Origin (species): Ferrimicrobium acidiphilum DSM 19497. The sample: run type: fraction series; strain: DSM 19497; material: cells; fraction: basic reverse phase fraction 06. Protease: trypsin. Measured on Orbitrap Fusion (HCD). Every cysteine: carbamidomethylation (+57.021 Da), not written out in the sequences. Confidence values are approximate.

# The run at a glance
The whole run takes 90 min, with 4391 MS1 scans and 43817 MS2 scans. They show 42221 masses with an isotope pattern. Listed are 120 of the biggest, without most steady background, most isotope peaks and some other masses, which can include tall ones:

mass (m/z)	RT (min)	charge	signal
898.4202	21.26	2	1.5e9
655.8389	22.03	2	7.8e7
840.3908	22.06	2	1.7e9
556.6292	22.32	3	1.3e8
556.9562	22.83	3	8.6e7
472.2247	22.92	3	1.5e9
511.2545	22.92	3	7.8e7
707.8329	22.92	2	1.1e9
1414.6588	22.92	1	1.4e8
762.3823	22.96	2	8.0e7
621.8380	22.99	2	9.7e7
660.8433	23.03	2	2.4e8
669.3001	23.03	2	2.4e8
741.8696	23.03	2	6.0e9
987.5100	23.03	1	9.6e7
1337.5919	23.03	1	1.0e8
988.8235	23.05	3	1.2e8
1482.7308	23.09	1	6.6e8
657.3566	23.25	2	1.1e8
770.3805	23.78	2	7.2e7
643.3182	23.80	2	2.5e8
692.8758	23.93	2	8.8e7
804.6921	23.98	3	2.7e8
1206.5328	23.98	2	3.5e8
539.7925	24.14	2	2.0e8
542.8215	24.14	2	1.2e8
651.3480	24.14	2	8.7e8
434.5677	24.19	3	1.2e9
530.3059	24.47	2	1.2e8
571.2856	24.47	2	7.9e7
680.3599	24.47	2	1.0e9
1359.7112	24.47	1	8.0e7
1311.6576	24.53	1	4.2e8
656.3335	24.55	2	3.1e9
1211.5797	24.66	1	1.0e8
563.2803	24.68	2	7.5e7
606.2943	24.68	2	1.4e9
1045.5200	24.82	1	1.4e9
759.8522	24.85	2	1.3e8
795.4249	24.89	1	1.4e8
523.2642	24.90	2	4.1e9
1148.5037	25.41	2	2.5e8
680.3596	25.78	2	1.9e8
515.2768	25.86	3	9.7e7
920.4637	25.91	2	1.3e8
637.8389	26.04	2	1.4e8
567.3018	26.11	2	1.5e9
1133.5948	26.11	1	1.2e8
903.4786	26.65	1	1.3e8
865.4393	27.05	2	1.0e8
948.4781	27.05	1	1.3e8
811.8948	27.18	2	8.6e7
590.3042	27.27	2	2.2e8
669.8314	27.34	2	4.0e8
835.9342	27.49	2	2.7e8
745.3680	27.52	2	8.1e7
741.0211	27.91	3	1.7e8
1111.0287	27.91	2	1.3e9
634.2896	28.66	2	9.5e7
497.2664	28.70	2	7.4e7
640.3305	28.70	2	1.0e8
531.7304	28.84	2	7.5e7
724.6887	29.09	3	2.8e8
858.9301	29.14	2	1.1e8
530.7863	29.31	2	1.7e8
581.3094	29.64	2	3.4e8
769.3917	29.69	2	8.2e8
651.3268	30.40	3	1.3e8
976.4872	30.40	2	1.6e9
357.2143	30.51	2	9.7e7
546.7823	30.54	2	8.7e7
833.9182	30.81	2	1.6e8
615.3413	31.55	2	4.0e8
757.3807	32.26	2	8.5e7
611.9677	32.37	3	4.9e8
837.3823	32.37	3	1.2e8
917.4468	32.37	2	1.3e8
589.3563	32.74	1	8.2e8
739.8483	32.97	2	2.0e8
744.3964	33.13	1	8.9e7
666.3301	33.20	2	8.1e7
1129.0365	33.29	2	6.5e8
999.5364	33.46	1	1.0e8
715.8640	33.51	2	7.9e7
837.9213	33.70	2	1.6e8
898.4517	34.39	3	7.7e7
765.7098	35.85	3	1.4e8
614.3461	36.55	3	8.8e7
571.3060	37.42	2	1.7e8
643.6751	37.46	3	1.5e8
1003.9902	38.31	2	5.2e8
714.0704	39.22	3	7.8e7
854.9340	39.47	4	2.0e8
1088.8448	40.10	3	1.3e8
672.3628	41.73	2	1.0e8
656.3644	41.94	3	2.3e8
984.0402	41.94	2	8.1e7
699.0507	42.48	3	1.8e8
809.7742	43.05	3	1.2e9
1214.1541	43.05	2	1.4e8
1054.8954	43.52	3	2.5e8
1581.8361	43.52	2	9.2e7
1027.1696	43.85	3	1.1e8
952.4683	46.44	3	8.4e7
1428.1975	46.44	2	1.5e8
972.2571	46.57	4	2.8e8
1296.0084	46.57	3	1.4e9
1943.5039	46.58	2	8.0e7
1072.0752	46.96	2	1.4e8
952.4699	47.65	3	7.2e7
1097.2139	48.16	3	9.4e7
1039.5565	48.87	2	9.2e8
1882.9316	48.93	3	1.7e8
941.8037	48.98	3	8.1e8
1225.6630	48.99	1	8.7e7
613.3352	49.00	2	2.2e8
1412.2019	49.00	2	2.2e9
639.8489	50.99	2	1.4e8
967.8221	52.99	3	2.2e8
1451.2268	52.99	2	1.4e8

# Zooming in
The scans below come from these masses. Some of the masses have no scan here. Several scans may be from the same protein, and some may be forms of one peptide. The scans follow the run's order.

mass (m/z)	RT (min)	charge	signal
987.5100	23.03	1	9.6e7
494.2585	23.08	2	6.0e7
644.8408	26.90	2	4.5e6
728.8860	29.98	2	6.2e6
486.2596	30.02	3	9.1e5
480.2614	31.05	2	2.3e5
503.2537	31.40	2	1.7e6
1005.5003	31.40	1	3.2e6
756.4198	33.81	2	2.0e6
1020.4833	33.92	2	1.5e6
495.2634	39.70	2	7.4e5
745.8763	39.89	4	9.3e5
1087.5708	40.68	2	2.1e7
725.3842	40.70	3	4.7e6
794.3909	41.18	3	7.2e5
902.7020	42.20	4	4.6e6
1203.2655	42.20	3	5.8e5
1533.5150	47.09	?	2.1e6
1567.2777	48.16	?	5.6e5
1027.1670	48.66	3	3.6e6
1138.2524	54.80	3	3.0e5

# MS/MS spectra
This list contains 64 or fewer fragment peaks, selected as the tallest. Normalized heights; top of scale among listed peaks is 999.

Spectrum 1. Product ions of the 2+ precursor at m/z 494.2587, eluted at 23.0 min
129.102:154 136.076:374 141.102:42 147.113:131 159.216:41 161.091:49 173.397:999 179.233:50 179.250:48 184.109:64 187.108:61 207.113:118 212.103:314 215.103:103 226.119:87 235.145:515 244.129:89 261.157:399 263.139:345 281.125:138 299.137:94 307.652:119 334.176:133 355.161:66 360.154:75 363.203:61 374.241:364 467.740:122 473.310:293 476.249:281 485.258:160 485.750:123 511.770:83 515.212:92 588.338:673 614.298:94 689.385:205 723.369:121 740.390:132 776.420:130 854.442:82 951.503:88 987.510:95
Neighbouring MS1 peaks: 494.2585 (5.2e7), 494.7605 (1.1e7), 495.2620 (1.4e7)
Fragment annotation: y1 +K 147.113, y2 +N 261.157, y3 +I 374.241, y4 +V 473.310, y5 +D 588.338, y6 +T 689.385, y7 +S 776.420, b2 +PN 212.103, b3 +S 299.137, b5 +TD 515.212, y1-H2O 129.102, y2-NH3 244.129, b3-H2O 281.125, a2 184.109, precursor-H2O++ 485.258, precursor-NH3++ 485.750, precursor 987.510, int(DV-CO) 187.108, int(DV) 215.103
Candidate sequences:
1. PNSTDVINK [firm]
From: Uncharacterized protein (FEAC_09450, A0A0D8FVC6)

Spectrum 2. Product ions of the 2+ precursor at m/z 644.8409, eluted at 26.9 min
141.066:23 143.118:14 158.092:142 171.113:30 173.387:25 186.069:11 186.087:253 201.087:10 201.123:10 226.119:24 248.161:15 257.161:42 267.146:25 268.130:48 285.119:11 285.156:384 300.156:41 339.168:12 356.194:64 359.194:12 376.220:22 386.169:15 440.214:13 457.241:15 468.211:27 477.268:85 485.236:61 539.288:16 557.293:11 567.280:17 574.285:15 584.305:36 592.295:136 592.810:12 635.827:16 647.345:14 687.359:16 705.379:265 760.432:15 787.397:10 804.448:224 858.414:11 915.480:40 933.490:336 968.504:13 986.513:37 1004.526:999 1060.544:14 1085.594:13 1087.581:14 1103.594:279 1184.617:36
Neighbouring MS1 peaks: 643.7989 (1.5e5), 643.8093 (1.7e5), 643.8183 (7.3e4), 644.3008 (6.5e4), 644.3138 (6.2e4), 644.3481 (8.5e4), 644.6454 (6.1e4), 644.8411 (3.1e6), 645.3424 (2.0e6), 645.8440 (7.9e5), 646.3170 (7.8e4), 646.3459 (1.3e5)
Fragment annotation: y2 +TK 248.161, y3 +Q 376.220, y4 +T 477.268, y5 +D 592.295, y6 +I 705.379, y7 +V 804.448, y8 +E 933.490, y9 +A 1004.526, y10 +V 1103.594, b2 +NA 186.087, b3 +V 285.156, b4 +A 356.194, b5 +E 485.236, b6 +V 584.305, y3-NH3 359.194, y5-H2O 574.285, y8-H2O 915.480, y9-H2O 986.513, y10-H2O 1085.594, b3-H2O 267.146, b3-NH3 268.130, b4-NH3 339.168, b5-NH3 468.211, b6-NH3 567.280, a2 158.092, a3 257.161, a5 457.241, int(AV-CO) 143.118, int(AV) 171.113, int(AE) 201.087, int(VAE) 300.156
Candidate sequences:
1. NAVAEVIDTQTK [firm]
From: Uncharacterized protein (FEAC_09450, A0A0D8FVC6)

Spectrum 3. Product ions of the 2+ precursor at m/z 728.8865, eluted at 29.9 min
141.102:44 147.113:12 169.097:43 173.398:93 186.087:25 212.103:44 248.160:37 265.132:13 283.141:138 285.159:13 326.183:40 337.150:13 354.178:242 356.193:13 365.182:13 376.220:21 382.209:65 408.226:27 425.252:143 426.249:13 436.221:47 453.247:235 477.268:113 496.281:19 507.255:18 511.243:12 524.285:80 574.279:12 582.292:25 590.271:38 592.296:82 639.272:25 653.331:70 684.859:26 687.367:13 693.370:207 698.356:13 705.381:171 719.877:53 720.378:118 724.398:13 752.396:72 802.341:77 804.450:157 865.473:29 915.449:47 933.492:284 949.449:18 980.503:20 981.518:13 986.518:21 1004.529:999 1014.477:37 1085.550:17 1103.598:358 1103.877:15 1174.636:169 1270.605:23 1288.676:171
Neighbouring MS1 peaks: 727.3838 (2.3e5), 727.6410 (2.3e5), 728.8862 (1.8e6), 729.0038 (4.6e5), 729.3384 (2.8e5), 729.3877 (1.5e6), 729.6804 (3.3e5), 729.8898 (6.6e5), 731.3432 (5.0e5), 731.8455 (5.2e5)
Compared with scan 2, the neutral mass is about 168.09 Da heavier. Recurring here: that scan's y3, y4, y5, y6, y7, y8, y9 and y10. Shifted by that mass: that scan's b2 to 354.178 (b4 here), b3 to 453.247 (b5 here), b4 to 524.285 (b6 here), b5 to 653.331 (b7 here), b6 to 752.396 (b8 here).
Fragment annotation: y1 +K 147.113, y2 +T 248.160, y3 +Q 376.220, y4 +T 477.268, y5 +D 592.296, y6 +I 705.381, y7 +V 804.450, y8 +E 933.492, y9 +A 1004.529, y10 +V 1103.598, y11 +A 1174.636, y12 +N 1288.676, y13++ +P 693.370, b2 +AP 169.097, b3 +N 283.141, b4 +A 354.178, b5 +V 453.247, b6 +A 524.285, b7 +E 653.331, b8 +V 752.396, b9 +I 865.473, b10 +D 980.503, y5-H2O 574.279, y6-H2O 687.367, y9-H2O 986.518, y13-NH3++ 684.859, b3-H2O 265.132, b4-NH3 337.150, b5-NH3 436.221, b6-NH3 507.255, a2 141.102, a4 326.183, a5 425.252, a8 724.398, precursor-H2O++ 719.877, precursor-NH3++ 720.378, int(NA) 186.087, int(PN) 212.103, int(NAV) 285.159, int(NAVA) 356.193, int(PNAV) 382.209, int(PNAVAE) 582.292
Candidate sequences:
1. APNAVAEVIDTQTK [firm]
From: Uncharacterized protein (FEAC_09450, A0A0D8FVC6)

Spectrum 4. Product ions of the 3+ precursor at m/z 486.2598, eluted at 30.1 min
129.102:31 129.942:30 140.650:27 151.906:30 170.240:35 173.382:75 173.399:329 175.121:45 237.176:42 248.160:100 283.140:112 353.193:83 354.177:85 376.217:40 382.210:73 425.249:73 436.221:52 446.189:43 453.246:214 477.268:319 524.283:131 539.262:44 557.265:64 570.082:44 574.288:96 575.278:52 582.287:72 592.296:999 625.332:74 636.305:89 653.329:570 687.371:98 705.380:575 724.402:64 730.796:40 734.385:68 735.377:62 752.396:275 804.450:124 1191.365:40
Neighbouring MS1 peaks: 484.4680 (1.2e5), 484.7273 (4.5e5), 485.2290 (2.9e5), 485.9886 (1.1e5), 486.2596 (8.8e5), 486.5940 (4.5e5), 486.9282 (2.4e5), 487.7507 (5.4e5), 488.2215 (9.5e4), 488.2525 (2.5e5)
The same neutral mass as scan 3, at another charge and at about the same time. The peaks in common include scan 3's b7, b8, y2, y3, y4, y5, y6 and y7.
Fragment annotation: y2 +TK 248.160, y3 +Q 376.217, y4 +T 477.268, y5 +D 592.296, y6 +I 705.380, y6++ 353.193, y7 +V 804.450, b3 +APN 283.140, b4 +A 354.177, b5 +V 453.246, b6 +A 524.283, b7 +E 653.329, b8 +V 752.396, y1-H2O 129.102, y5-H2O 574.288, y6-H2O 687.371, b5-NH3 436.221, b7-NH3 636.305, b8-H2O 734.385, b8-NH3 735.377, a5 425.249, a7 625.332, a8 724.402, int(PNAV) 382.210, int(DTQT) 446.189, int(PNAVAE) 582.287
Candidate sequences:
1. APNAVAEVIDTQTK [firm]
From: Uncharacterized protein (FEAC_09450, A0A0D8FVC6)

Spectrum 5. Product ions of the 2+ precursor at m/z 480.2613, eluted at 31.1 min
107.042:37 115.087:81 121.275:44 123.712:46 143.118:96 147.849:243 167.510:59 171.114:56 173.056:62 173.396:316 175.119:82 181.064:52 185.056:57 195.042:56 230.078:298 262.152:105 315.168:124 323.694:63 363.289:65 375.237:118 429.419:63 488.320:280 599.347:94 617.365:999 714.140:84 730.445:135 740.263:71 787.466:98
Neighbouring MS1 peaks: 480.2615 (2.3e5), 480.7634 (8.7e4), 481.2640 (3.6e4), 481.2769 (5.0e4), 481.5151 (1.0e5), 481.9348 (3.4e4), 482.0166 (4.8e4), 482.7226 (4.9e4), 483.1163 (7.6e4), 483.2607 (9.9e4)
Fragment annotation: y1 +R 175.119, y2 +S 262.152, y3 +L 375.237, y4 +L 488.320, y5 +E 617.365, y6 +I 730.445, y7 +G 787.466, b2 +DG 173.056, b3 +G 230.078, y5-H2O 599.347, int(GI-CO) 143.118, int(GI) 171.114
Candidate sequences:
1. DGGIELLSR [firm]
From: UPF0056 membrane protein (FEAC_13380, A0A0D8FUQ8)

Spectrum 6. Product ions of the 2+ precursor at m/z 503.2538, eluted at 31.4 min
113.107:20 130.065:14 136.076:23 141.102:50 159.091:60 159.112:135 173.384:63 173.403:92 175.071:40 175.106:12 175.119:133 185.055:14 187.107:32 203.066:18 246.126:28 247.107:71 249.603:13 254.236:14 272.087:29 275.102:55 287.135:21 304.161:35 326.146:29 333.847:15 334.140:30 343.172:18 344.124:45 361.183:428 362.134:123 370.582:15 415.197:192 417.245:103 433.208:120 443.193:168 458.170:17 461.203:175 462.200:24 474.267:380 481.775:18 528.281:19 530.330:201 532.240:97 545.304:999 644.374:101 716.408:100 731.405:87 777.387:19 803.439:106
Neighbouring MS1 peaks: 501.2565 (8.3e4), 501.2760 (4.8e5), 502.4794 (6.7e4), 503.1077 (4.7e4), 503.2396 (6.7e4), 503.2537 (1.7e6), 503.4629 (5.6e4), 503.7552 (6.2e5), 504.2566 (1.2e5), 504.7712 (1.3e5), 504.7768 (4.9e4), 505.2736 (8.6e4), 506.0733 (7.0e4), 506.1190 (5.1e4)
Fragment annotation: y1 +R 175.119, y2 +E 304.161, y3 +G 361.183, y4 +L 474.267, y5 +A 545.304, y6 +V 644.374, y7 +S 731.405, b2 +(pyro)-QY 275.102, b3 +S 362.134, b4 +V 461.203, b5 +A 532.240, y2-NH3 287.135, y3-H2O 343.172, y5-NH3 528.281, b3-H2O 344.124, b4-H2O 443.193, a2 247.107, a3 334.140, a4 433.208, int(SV-CO) 159.112, int(SV) 187.107, immonium Y 136.076
Candidate sequences:
1. (pyro)-QYSVALGER [firm]
From: Cell shape-determining protein MreB (mreB1, A0A0D8FY42)

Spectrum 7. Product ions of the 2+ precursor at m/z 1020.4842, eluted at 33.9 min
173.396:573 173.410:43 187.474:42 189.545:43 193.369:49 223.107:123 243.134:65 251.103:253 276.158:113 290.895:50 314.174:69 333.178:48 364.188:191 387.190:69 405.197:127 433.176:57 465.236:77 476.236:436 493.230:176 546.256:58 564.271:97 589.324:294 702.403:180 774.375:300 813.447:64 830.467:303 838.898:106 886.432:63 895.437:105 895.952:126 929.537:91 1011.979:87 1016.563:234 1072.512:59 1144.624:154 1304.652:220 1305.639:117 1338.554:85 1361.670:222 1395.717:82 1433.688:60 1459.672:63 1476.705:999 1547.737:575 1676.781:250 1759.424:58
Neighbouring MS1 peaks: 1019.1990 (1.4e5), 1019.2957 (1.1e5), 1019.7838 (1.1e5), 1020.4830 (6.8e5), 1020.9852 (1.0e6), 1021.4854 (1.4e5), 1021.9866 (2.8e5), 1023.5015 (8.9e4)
Fragment annotation: y2 +EK 276.158, y3 +E 405.197, y4 +A 476.236, y5 +L 589.324, y6 +L 702.403, y7 +Q 830.467, y8 +V 929.537, y9 +S 1016.563, y10 +Q 1144.624, y11 +C 1304.652, y12 +G 1361.670, y13 +N(deam) 1476.705, y14 +A 1547.737, y14++ 774.375, y15 +E 1676.781, y15++ 838.898, y16++ +L 895.437, b2 +SY 251.103, b3 +L 364.188, b4 +E 493.230, b5 +A 564.271, b12 1338.554, y3-H2O 387.190, y7-NH3 813.447, y13-NH3 1459.672, y16-H2O++ 886.432, b5-H2O 546.256, a2 223.107, a4 465.236, precursor-NH3++ 1011.979, int(LE) 243.134, int(LEA) 314.174
Candidate sequences:
1. SYLEAN(deam)GCQSVQLLAEEK [firm]
From: NAD kinase (nadK, A0A0D8FXN1)

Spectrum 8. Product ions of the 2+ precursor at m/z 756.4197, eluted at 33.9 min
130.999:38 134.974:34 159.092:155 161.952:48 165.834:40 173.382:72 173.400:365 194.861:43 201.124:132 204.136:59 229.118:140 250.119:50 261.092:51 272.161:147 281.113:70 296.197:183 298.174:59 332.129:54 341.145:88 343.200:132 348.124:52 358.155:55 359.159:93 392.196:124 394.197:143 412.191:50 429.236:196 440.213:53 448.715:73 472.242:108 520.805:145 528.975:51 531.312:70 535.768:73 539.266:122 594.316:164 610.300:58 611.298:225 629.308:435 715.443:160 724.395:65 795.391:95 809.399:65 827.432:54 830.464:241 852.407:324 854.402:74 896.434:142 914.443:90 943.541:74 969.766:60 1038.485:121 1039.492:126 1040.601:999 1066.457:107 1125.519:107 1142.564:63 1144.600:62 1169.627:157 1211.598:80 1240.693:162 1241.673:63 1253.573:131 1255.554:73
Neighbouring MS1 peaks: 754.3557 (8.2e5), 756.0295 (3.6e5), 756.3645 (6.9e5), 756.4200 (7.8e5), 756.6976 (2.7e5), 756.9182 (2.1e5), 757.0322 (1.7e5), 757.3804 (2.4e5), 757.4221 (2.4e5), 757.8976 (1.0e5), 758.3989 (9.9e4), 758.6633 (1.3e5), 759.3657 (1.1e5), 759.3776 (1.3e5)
Fragment annotation: y5 531.312, y7 +AI 715.443, y8 +N(deam) 830.464, y9 +I 943.541, y10 +P 1040.601, y10++ 520.805, y11 +E 1169.627, y12 +A 1240.693, b3 +SAI 272.161, b4 +A 343.200, b5 +E 472.242
Candidate sequences:
1. SAIAEPIN(deam)AIVDAVK [firm]
From: Cell shape-determining protein MreB (mreB1, A0A0D8FY42)

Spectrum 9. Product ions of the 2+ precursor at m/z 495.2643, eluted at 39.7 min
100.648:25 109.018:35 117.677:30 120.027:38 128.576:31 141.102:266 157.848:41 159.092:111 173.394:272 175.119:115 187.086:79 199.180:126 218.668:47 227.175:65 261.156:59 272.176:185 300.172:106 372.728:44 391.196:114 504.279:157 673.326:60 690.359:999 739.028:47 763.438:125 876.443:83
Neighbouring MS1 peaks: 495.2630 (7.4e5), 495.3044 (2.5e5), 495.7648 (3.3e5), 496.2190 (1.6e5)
Fragment annotation: y1 +R 175.119, y3 +TD 391.196, y4 +L 504.279, y5 +W 690.359, y6 +W 876.443, b2 +LW 300.172, a2 272.176, immonium W 159.092
Candidate sequences:
1. LWWLTDR [firm]
From: ATP-binding protein (FEAC_18530, A0A0D8FTV0)

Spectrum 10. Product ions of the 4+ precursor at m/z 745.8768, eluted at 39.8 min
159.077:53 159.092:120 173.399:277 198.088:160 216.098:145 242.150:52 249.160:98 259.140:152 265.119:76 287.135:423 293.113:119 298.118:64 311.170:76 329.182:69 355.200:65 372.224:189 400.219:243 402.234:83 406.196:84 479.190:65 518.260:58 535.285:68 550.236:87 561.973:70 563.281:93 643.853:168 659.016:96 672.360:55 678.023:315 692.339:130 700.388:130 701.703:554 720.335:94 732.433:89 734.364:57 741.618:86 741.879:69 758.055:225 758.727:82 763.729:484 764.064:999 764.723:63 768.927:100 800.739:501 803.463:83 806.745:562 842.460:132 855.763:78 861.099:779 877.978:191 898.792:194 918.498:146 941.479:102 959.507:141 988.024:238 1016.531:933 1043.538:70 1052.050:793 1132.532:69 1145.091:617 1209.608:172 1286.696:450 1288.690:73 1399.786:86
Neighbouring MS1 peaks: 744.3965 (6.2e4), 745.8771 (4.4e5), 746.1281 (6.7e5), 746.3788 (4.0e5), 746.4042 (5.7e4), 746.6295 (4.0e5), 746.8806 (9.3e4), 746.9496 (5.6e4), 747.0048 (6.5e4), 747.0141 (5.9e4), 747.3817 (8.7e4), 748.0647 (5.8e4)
Fragment annotation: y7 732.433, y8 +A 803.463, y8++ 402.234, y9 +D 918.498, y13 1286.696, y13++ 643.853, y14 +L 1399.786, y14++ 700.388, y15++ +H 768.927, y16++ +F 842.460, y16+++ 561.973, y17++ +A 877.978, y18++ +Y 959.507, y19++ +G 988.024, y19+++ 659.016, y20++ +G 1016.531, y20+++ 678.023, y21++ +A 1052.050, y21+++ 701.703, y22++ +W 1145.091, y22+++ 763.729, y23++ +E 1209.608, y23+++ 806.745, y24+++ +Y 861.099, y25+++ +L 898.792, y27+++ +GA 941.479, b2 +AS 159.077, b3 +G 216.098, b4 +A 287.135, b5 +L 400.219, b6 +Y 563.281, y21-NH3++ 1043.538, b3-H2O 198.088, a4 259.140, a5 372.224, a6 535.285, precursor-NH3++++ 741.618, int(GAL) 242.150, int(YE-CO) 265.119, int(YE) 293.113, int(SGAL) 329.182, int(LYE) 406.196, int(YEW) 479.190, immonium W 159.092, y22+++ M+1 764.064
Candidate sequences:
1. ASGALYEWAGGYAFHLPTVADAGKIEASK [firm]
From: Uncharacterized protein (FEAC_09450, A0A0D8FVC6)

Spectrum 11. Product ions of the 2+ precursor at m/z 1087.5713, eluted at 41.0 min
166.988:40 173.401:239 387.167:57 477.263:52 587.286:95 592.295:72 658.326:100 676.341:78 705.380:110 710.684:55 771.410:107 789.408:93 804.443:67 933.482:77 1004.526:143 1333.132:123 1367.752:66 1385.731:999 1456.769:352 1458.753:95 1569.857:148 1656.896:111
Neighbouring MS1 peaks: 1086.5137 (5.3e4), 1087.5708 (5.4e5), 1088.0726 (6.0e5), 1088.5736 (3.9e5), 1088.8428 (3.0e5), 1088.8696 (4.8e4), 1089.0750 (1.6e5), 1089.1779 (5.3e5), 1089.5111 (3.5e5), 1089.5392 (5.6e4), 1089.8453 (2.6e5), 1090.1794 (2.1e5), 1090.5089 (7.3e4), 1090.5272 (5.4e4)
Relative to scan 3, this peptide measures about 717.37 Da heavier. The peaks in common include that scan's y4, y5, y6, y7, y8 and y9.
Fragment annotation: y4 477.263, y5 +D 592.295, y6 +I 705.380, y7 +V 804.443, y8 +E 933.482, y9 +A 1004.526, y13 1385.731, y14 +A 1456.769, y15 +L 1569.857, y16 +S 1656.896, b8 789.408, b6-H2O 587.286, b8-H2O 771.410
Candidate sequences:
1. LSGPYSLAPNAVAEVIDTQTK [firm]
From: Uncharacterized protein (FEAC_09450, A0A0D8FVC6)

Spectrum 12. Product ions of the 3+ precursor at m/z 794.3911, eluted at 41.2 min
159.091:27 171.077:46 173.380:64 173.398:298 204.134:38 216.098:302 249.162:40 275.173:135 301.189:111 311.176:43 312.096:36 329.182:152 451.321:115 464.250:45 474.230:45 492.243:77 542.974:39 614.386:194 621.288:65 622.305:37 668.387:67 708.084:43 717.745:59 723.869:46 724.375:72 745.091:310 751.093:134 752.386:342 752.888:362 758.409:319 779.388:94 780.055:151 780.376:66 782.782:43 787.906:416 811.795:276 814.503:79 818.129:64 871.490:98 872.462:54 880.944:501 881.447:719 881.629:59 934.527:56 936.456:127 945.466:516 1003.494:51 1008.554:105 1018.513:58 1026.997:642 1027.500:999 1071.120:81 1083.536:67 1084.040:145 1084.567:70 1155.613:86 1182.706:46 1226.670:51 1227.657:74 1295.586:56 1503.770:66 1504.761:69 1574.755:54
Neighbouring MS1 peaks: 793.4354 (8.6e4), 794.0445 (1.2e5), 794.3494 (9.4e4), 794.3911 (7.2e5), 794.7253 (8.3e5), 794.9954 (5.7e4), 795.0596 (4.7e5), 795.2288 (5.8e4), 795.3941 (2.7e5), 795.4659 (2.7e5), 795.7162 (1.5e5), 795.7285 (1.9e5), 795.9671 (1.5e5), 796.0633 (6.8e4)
Fragment annotation: y2 +GK 204.134, y3 +A 275.173, y8 758.409, y9 +L 871.490, y10 +H 1008.554, y11 +F 1155.613, y12 +A 1226.670, y14++ +GY 723.869, y15 +G 1503.770, y15++ 752.386, y16++ +A 787.906, y17++ +W 880.944, y18++ +E 945.466, y19++ +Y 1026.997, y20++ +L 1083.536, b3 +SGA 216.098, b4 +L 329.182, b5 +Y 492.243, b6 +E 621.288, y16-NH3++ 779.388, y18-H2O++ 936.456, b4-H2O 311.176, b5-H2O 474.230, a4 301.189, a5 464.250, immonium W 159.091, y14++ M+1 724.375, y15++ M+1 752.888, y17++ M+1 881.447, y19++ M+1 1027.500, y20++ M+1 1084.040, y15 M+1 1504.761
Candidate sequences:
1. SGALYEWAGGYAFHLPTVADAGK [firm]
From: Uncharacterized protein (FEAC_09450, A0A0D8FVC6)

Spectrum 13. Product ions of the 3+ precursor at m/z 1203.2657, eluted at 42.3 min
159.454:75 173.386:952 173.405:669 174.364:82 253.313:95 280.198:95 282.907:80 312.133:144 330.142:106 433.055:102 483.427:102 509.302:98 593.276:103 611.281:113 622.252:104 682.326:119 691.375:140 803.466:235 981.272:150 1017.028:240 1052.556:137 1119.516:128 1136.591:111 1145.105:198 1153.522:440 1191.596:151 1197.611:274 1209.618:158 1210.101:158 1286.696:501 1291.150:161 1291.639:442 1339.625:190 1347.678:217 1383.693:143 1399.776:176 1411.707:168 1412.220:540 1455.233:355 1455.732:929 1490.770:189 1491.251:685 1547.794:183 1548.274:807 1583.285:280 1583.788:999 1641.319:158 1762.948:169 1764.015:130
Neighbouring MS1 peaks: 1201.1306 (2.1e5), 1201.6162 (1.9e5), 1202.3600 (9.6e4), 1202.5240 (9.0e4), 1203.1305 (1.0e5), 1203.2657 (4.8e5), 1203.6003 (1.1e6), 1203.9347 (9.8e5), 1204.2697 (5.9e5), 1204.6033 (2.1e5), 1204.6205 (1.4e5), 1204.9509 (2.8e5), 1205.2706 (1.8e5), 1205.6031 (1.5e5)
Against scan 10, the neutral mass is about 627.30 Da heavier. The peaks in common include that scan's y8, y13, y14, y22++ and y23++.
Fragment annotation: y8 803.466, y13 1286.696, y14 +L 1399.776, y22++ 1145.105, y23++ +E 1209.618, y24++ +Y 1291.150, y25++ +L 1347.678, y27++ +GA 1411.707, y28++ +S 1455.233, y29++ +A 1490.770, y30++ +N 1547.794, y31++ +A 1583.285, b4 330.142, b24++ 1210.101, y14-H2O++ 691.375, y22-NH3++ 1136.591, b4-H2O 312.133, b7-NH3 611.281, b8-NH3 682.326, precursor-NH3+++ 1197.611, y27++ M+1 1412.220, y28++ M+1 1455.732, y31++ M+1 1583.788
Candidate sequences:
1. ANGSIANASGALYEWAGGYAFHLPTVADAGKIEASK [good]
From: Uncharacterized protein (FEAC_09450, A0A0D8FVC6)

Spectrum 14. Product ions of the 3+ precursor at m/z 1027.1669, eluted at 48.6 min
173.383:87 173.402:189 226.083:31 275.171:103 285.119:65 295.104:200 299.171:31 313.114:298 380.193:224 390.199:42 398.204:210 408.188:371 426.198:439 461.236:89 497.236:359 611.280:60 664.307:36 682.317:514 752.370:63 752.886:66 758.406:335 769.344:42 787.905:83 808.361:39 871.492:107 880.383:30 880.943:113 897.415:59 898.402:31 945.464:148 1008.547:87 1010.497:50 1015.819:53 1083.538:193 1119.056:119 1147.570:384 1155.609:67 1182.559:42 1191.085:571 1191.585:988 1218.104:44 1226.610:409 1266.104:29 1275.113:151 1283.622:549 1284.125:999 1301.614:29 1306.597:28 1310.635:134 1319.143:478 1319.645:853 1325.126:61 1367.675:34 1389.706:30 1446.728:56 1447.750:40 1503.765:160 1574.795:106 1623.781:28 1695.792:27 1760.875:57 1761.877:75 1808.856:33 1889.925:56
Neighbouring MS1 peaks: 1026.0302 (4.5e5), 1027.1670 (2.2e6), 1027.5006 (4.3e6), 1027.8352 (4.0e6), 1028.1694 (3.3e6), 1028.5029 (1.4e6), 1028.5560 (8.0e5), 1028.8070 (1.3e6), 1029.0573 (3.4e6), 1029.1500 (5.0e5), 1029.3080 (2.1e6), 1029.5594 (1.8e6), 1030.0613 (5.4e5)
Relative to scan 13, the neutral mass is about 528.30 Da lighter. Moved by the same mass, divided by the ion's charge: scan 13's y8 to 275.171 (y3 here), y13 to 758.406 (y8 here), y14 to 871.492 (y9 here), y22++ to 880.943 (y17++ here), y23++ to 945.464 (y18++ here).
Fragment annotation: y3 +AGK 275.171, y4 +D 390.199, y5 +A 461.236, y8 +PTV 758.406, y9 +L 871.492, y10 +H 1008.547, y11 +F 1155.609, y13 +YA 1389.706, y14 +G 1446.728, y15 +G 1503.765, y16 +A 1574.795, y16++ 787.905, y17 +W 1760.875, y17++ 880.943, y18 +E 1889.925, y18++ 945.464, y20++ +LY 1083.538, y21++ +A 1119.056, y22++ +G 1147.570, y23++ +S 1191.085, y24++ +A 1226.610, y25++ +N 1283.622, y26++ +A 1319.143, y23-NH3++ 1182.559, y24-NH3++ 1218.104, y25-NH3++ 1275.113, y26-NH3++ 1310.635, b3-NH3 226.083, b4-NH3 313.114, b5-NH3 426.198, b6-NH3 497.236, b7-NH3 611.280, b8-NH3 682.317, b9-NH3 769.344, b11-NH3 897.415, b12-NH3 1010.497, b14-H2O 1301.614, int(IAN) 299.171, y23++ M+1 1191.585, y25++ M+1 1284.125, y26++ M+1 1319.645, y17 M+1 1761.877
Candidate sequences:
1. ANGSIANASGALYEWAGGYAFHLPTVADAGK [good]
From: Uncharacterized protein (FEAC_09450, A0A0D8FVC6)

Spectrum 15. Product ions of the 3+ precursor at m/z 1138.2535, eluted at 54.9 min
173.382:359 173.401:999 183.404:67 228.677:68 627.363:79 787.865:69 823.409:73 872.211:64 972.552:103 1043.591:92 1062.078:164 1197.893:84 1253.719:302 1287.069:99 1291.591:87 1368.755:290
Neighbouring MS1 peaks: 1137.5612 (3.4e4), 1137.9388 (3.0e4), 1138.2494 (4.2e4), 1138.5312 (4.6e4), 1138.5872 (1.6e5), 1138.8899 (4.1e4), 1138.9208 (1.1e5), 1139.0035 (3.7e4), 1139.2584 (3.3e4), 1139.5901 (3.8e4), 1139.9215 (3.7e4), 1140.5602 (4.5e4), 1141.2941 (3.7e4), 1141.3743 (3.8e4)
Fragment annotation: y9 972.552, y10 +A 1043.591, y12 +PL 1253.719, y12++ 627.363, y13 +D 1368.755, b11 1291.591
Candidate sequences:
1. SYFSPSFSQLFPNAAISSIDPLASQAAVDLLR [tentative]
From: Putative gamma-glutamyltransferase YwrD (ywrD, A0A0D8FZ09), if the peptide is right

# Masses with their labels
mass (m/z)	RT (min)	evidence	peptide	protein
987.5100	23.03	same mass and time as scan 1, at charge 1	PNSTDVINK	Uncharacterized protein (A0A0D8FVC6)
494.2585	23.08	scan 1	PNSTDVINK	Uncharacterized protein (A0A0D8FVC6)
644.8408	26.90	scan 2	NAVAEVIDTQTK	Uncharacterized protein (A0A0D8FVC6)
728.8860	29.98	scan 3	APNAVAEVIDTQTK	Uncharacterized protein (A0A0D8FVC6)
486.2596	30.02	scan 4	APNAVAEVIDTQTK	Uncharacterized protein (A0A0D8FVC6)
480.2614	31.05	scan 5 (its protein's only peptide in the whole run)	DGGIELLSR	UPF0056 membrane protein (A0A0D8FUQ8) (rests on one peptide)
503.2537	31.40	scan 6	(pyro)-QYSVALGER	mreB1
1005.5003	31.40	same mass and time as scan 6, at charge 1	(pyro)-QYSVALGER	mreB1
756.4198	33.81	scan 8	SAIAEPIN(deam)AIVDAVK	mreB1
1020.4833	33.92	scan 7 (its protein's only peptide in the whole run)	SYLEAN(deam)GCQSVQLLAEEK	nadK (rests on one peptide)
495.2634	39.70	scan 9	LWWLTDR	ATP-binding protein (A0A0D8FTV0)
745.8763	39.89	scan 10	ASGALYEWAGGYAFHLPTVADAGKIEASK	Uncharacterized protein (A0A0D8FVC6)
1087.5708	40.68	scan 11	LSGPYSLAPNAVAEVIDTQTK	Uncharacterized protein (A0A0D8FVC6)
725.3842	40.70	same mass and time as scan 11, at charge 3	LSGPYSLAPNAVAEVIDTQTK	Uncharacterized protein (A0A0D8FVC6)
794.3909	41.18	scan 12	SGALYEWAGGYAFHLPTVADAGK	Uncharacterized protein (A0A0D8FVC6)
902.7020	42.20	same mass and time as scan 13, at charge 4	ANGSIANASGALYEWAGGYAFHLPTVADAGKIEASK	Uncharacterized protein (A0A0D8FVC6)
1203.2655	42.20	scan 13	ANGSIANASGALYEWAGGYAFHLPTVADAGKIEASK	Uncharacterized protein (A0A0D8FVC6)
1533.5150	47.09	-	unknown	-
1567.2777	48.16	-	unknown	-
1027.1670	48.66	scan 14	ANGSIANASGALYEWAGGYAFHLPTVADAGK	Uncharacterized protein (A0A0D8FVC6)
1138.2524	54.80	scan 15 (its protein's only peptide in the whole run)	SYFSPSFSQLFPNAAISSIDPLASQAAVDLLR (uncertain)	ywrD, if the peptide is right (rests on one peptide)

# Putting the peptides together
- Scans 1, 2, 3, 4, 10, 11, 12, 13 and 14: 8 peptides of Uncharacterized protein (FEAC_09450, A0A0D8FVC6). These scans cover residues 115-135, 165-173 and 639-674 of its 888 residues.
- Scans 6 and 8: 2 peptides of Cell shape-determining protein MreB (mreB1, A0A0D8FY42). These scans cover residues 200-208 and 253-267 of its 343 residues.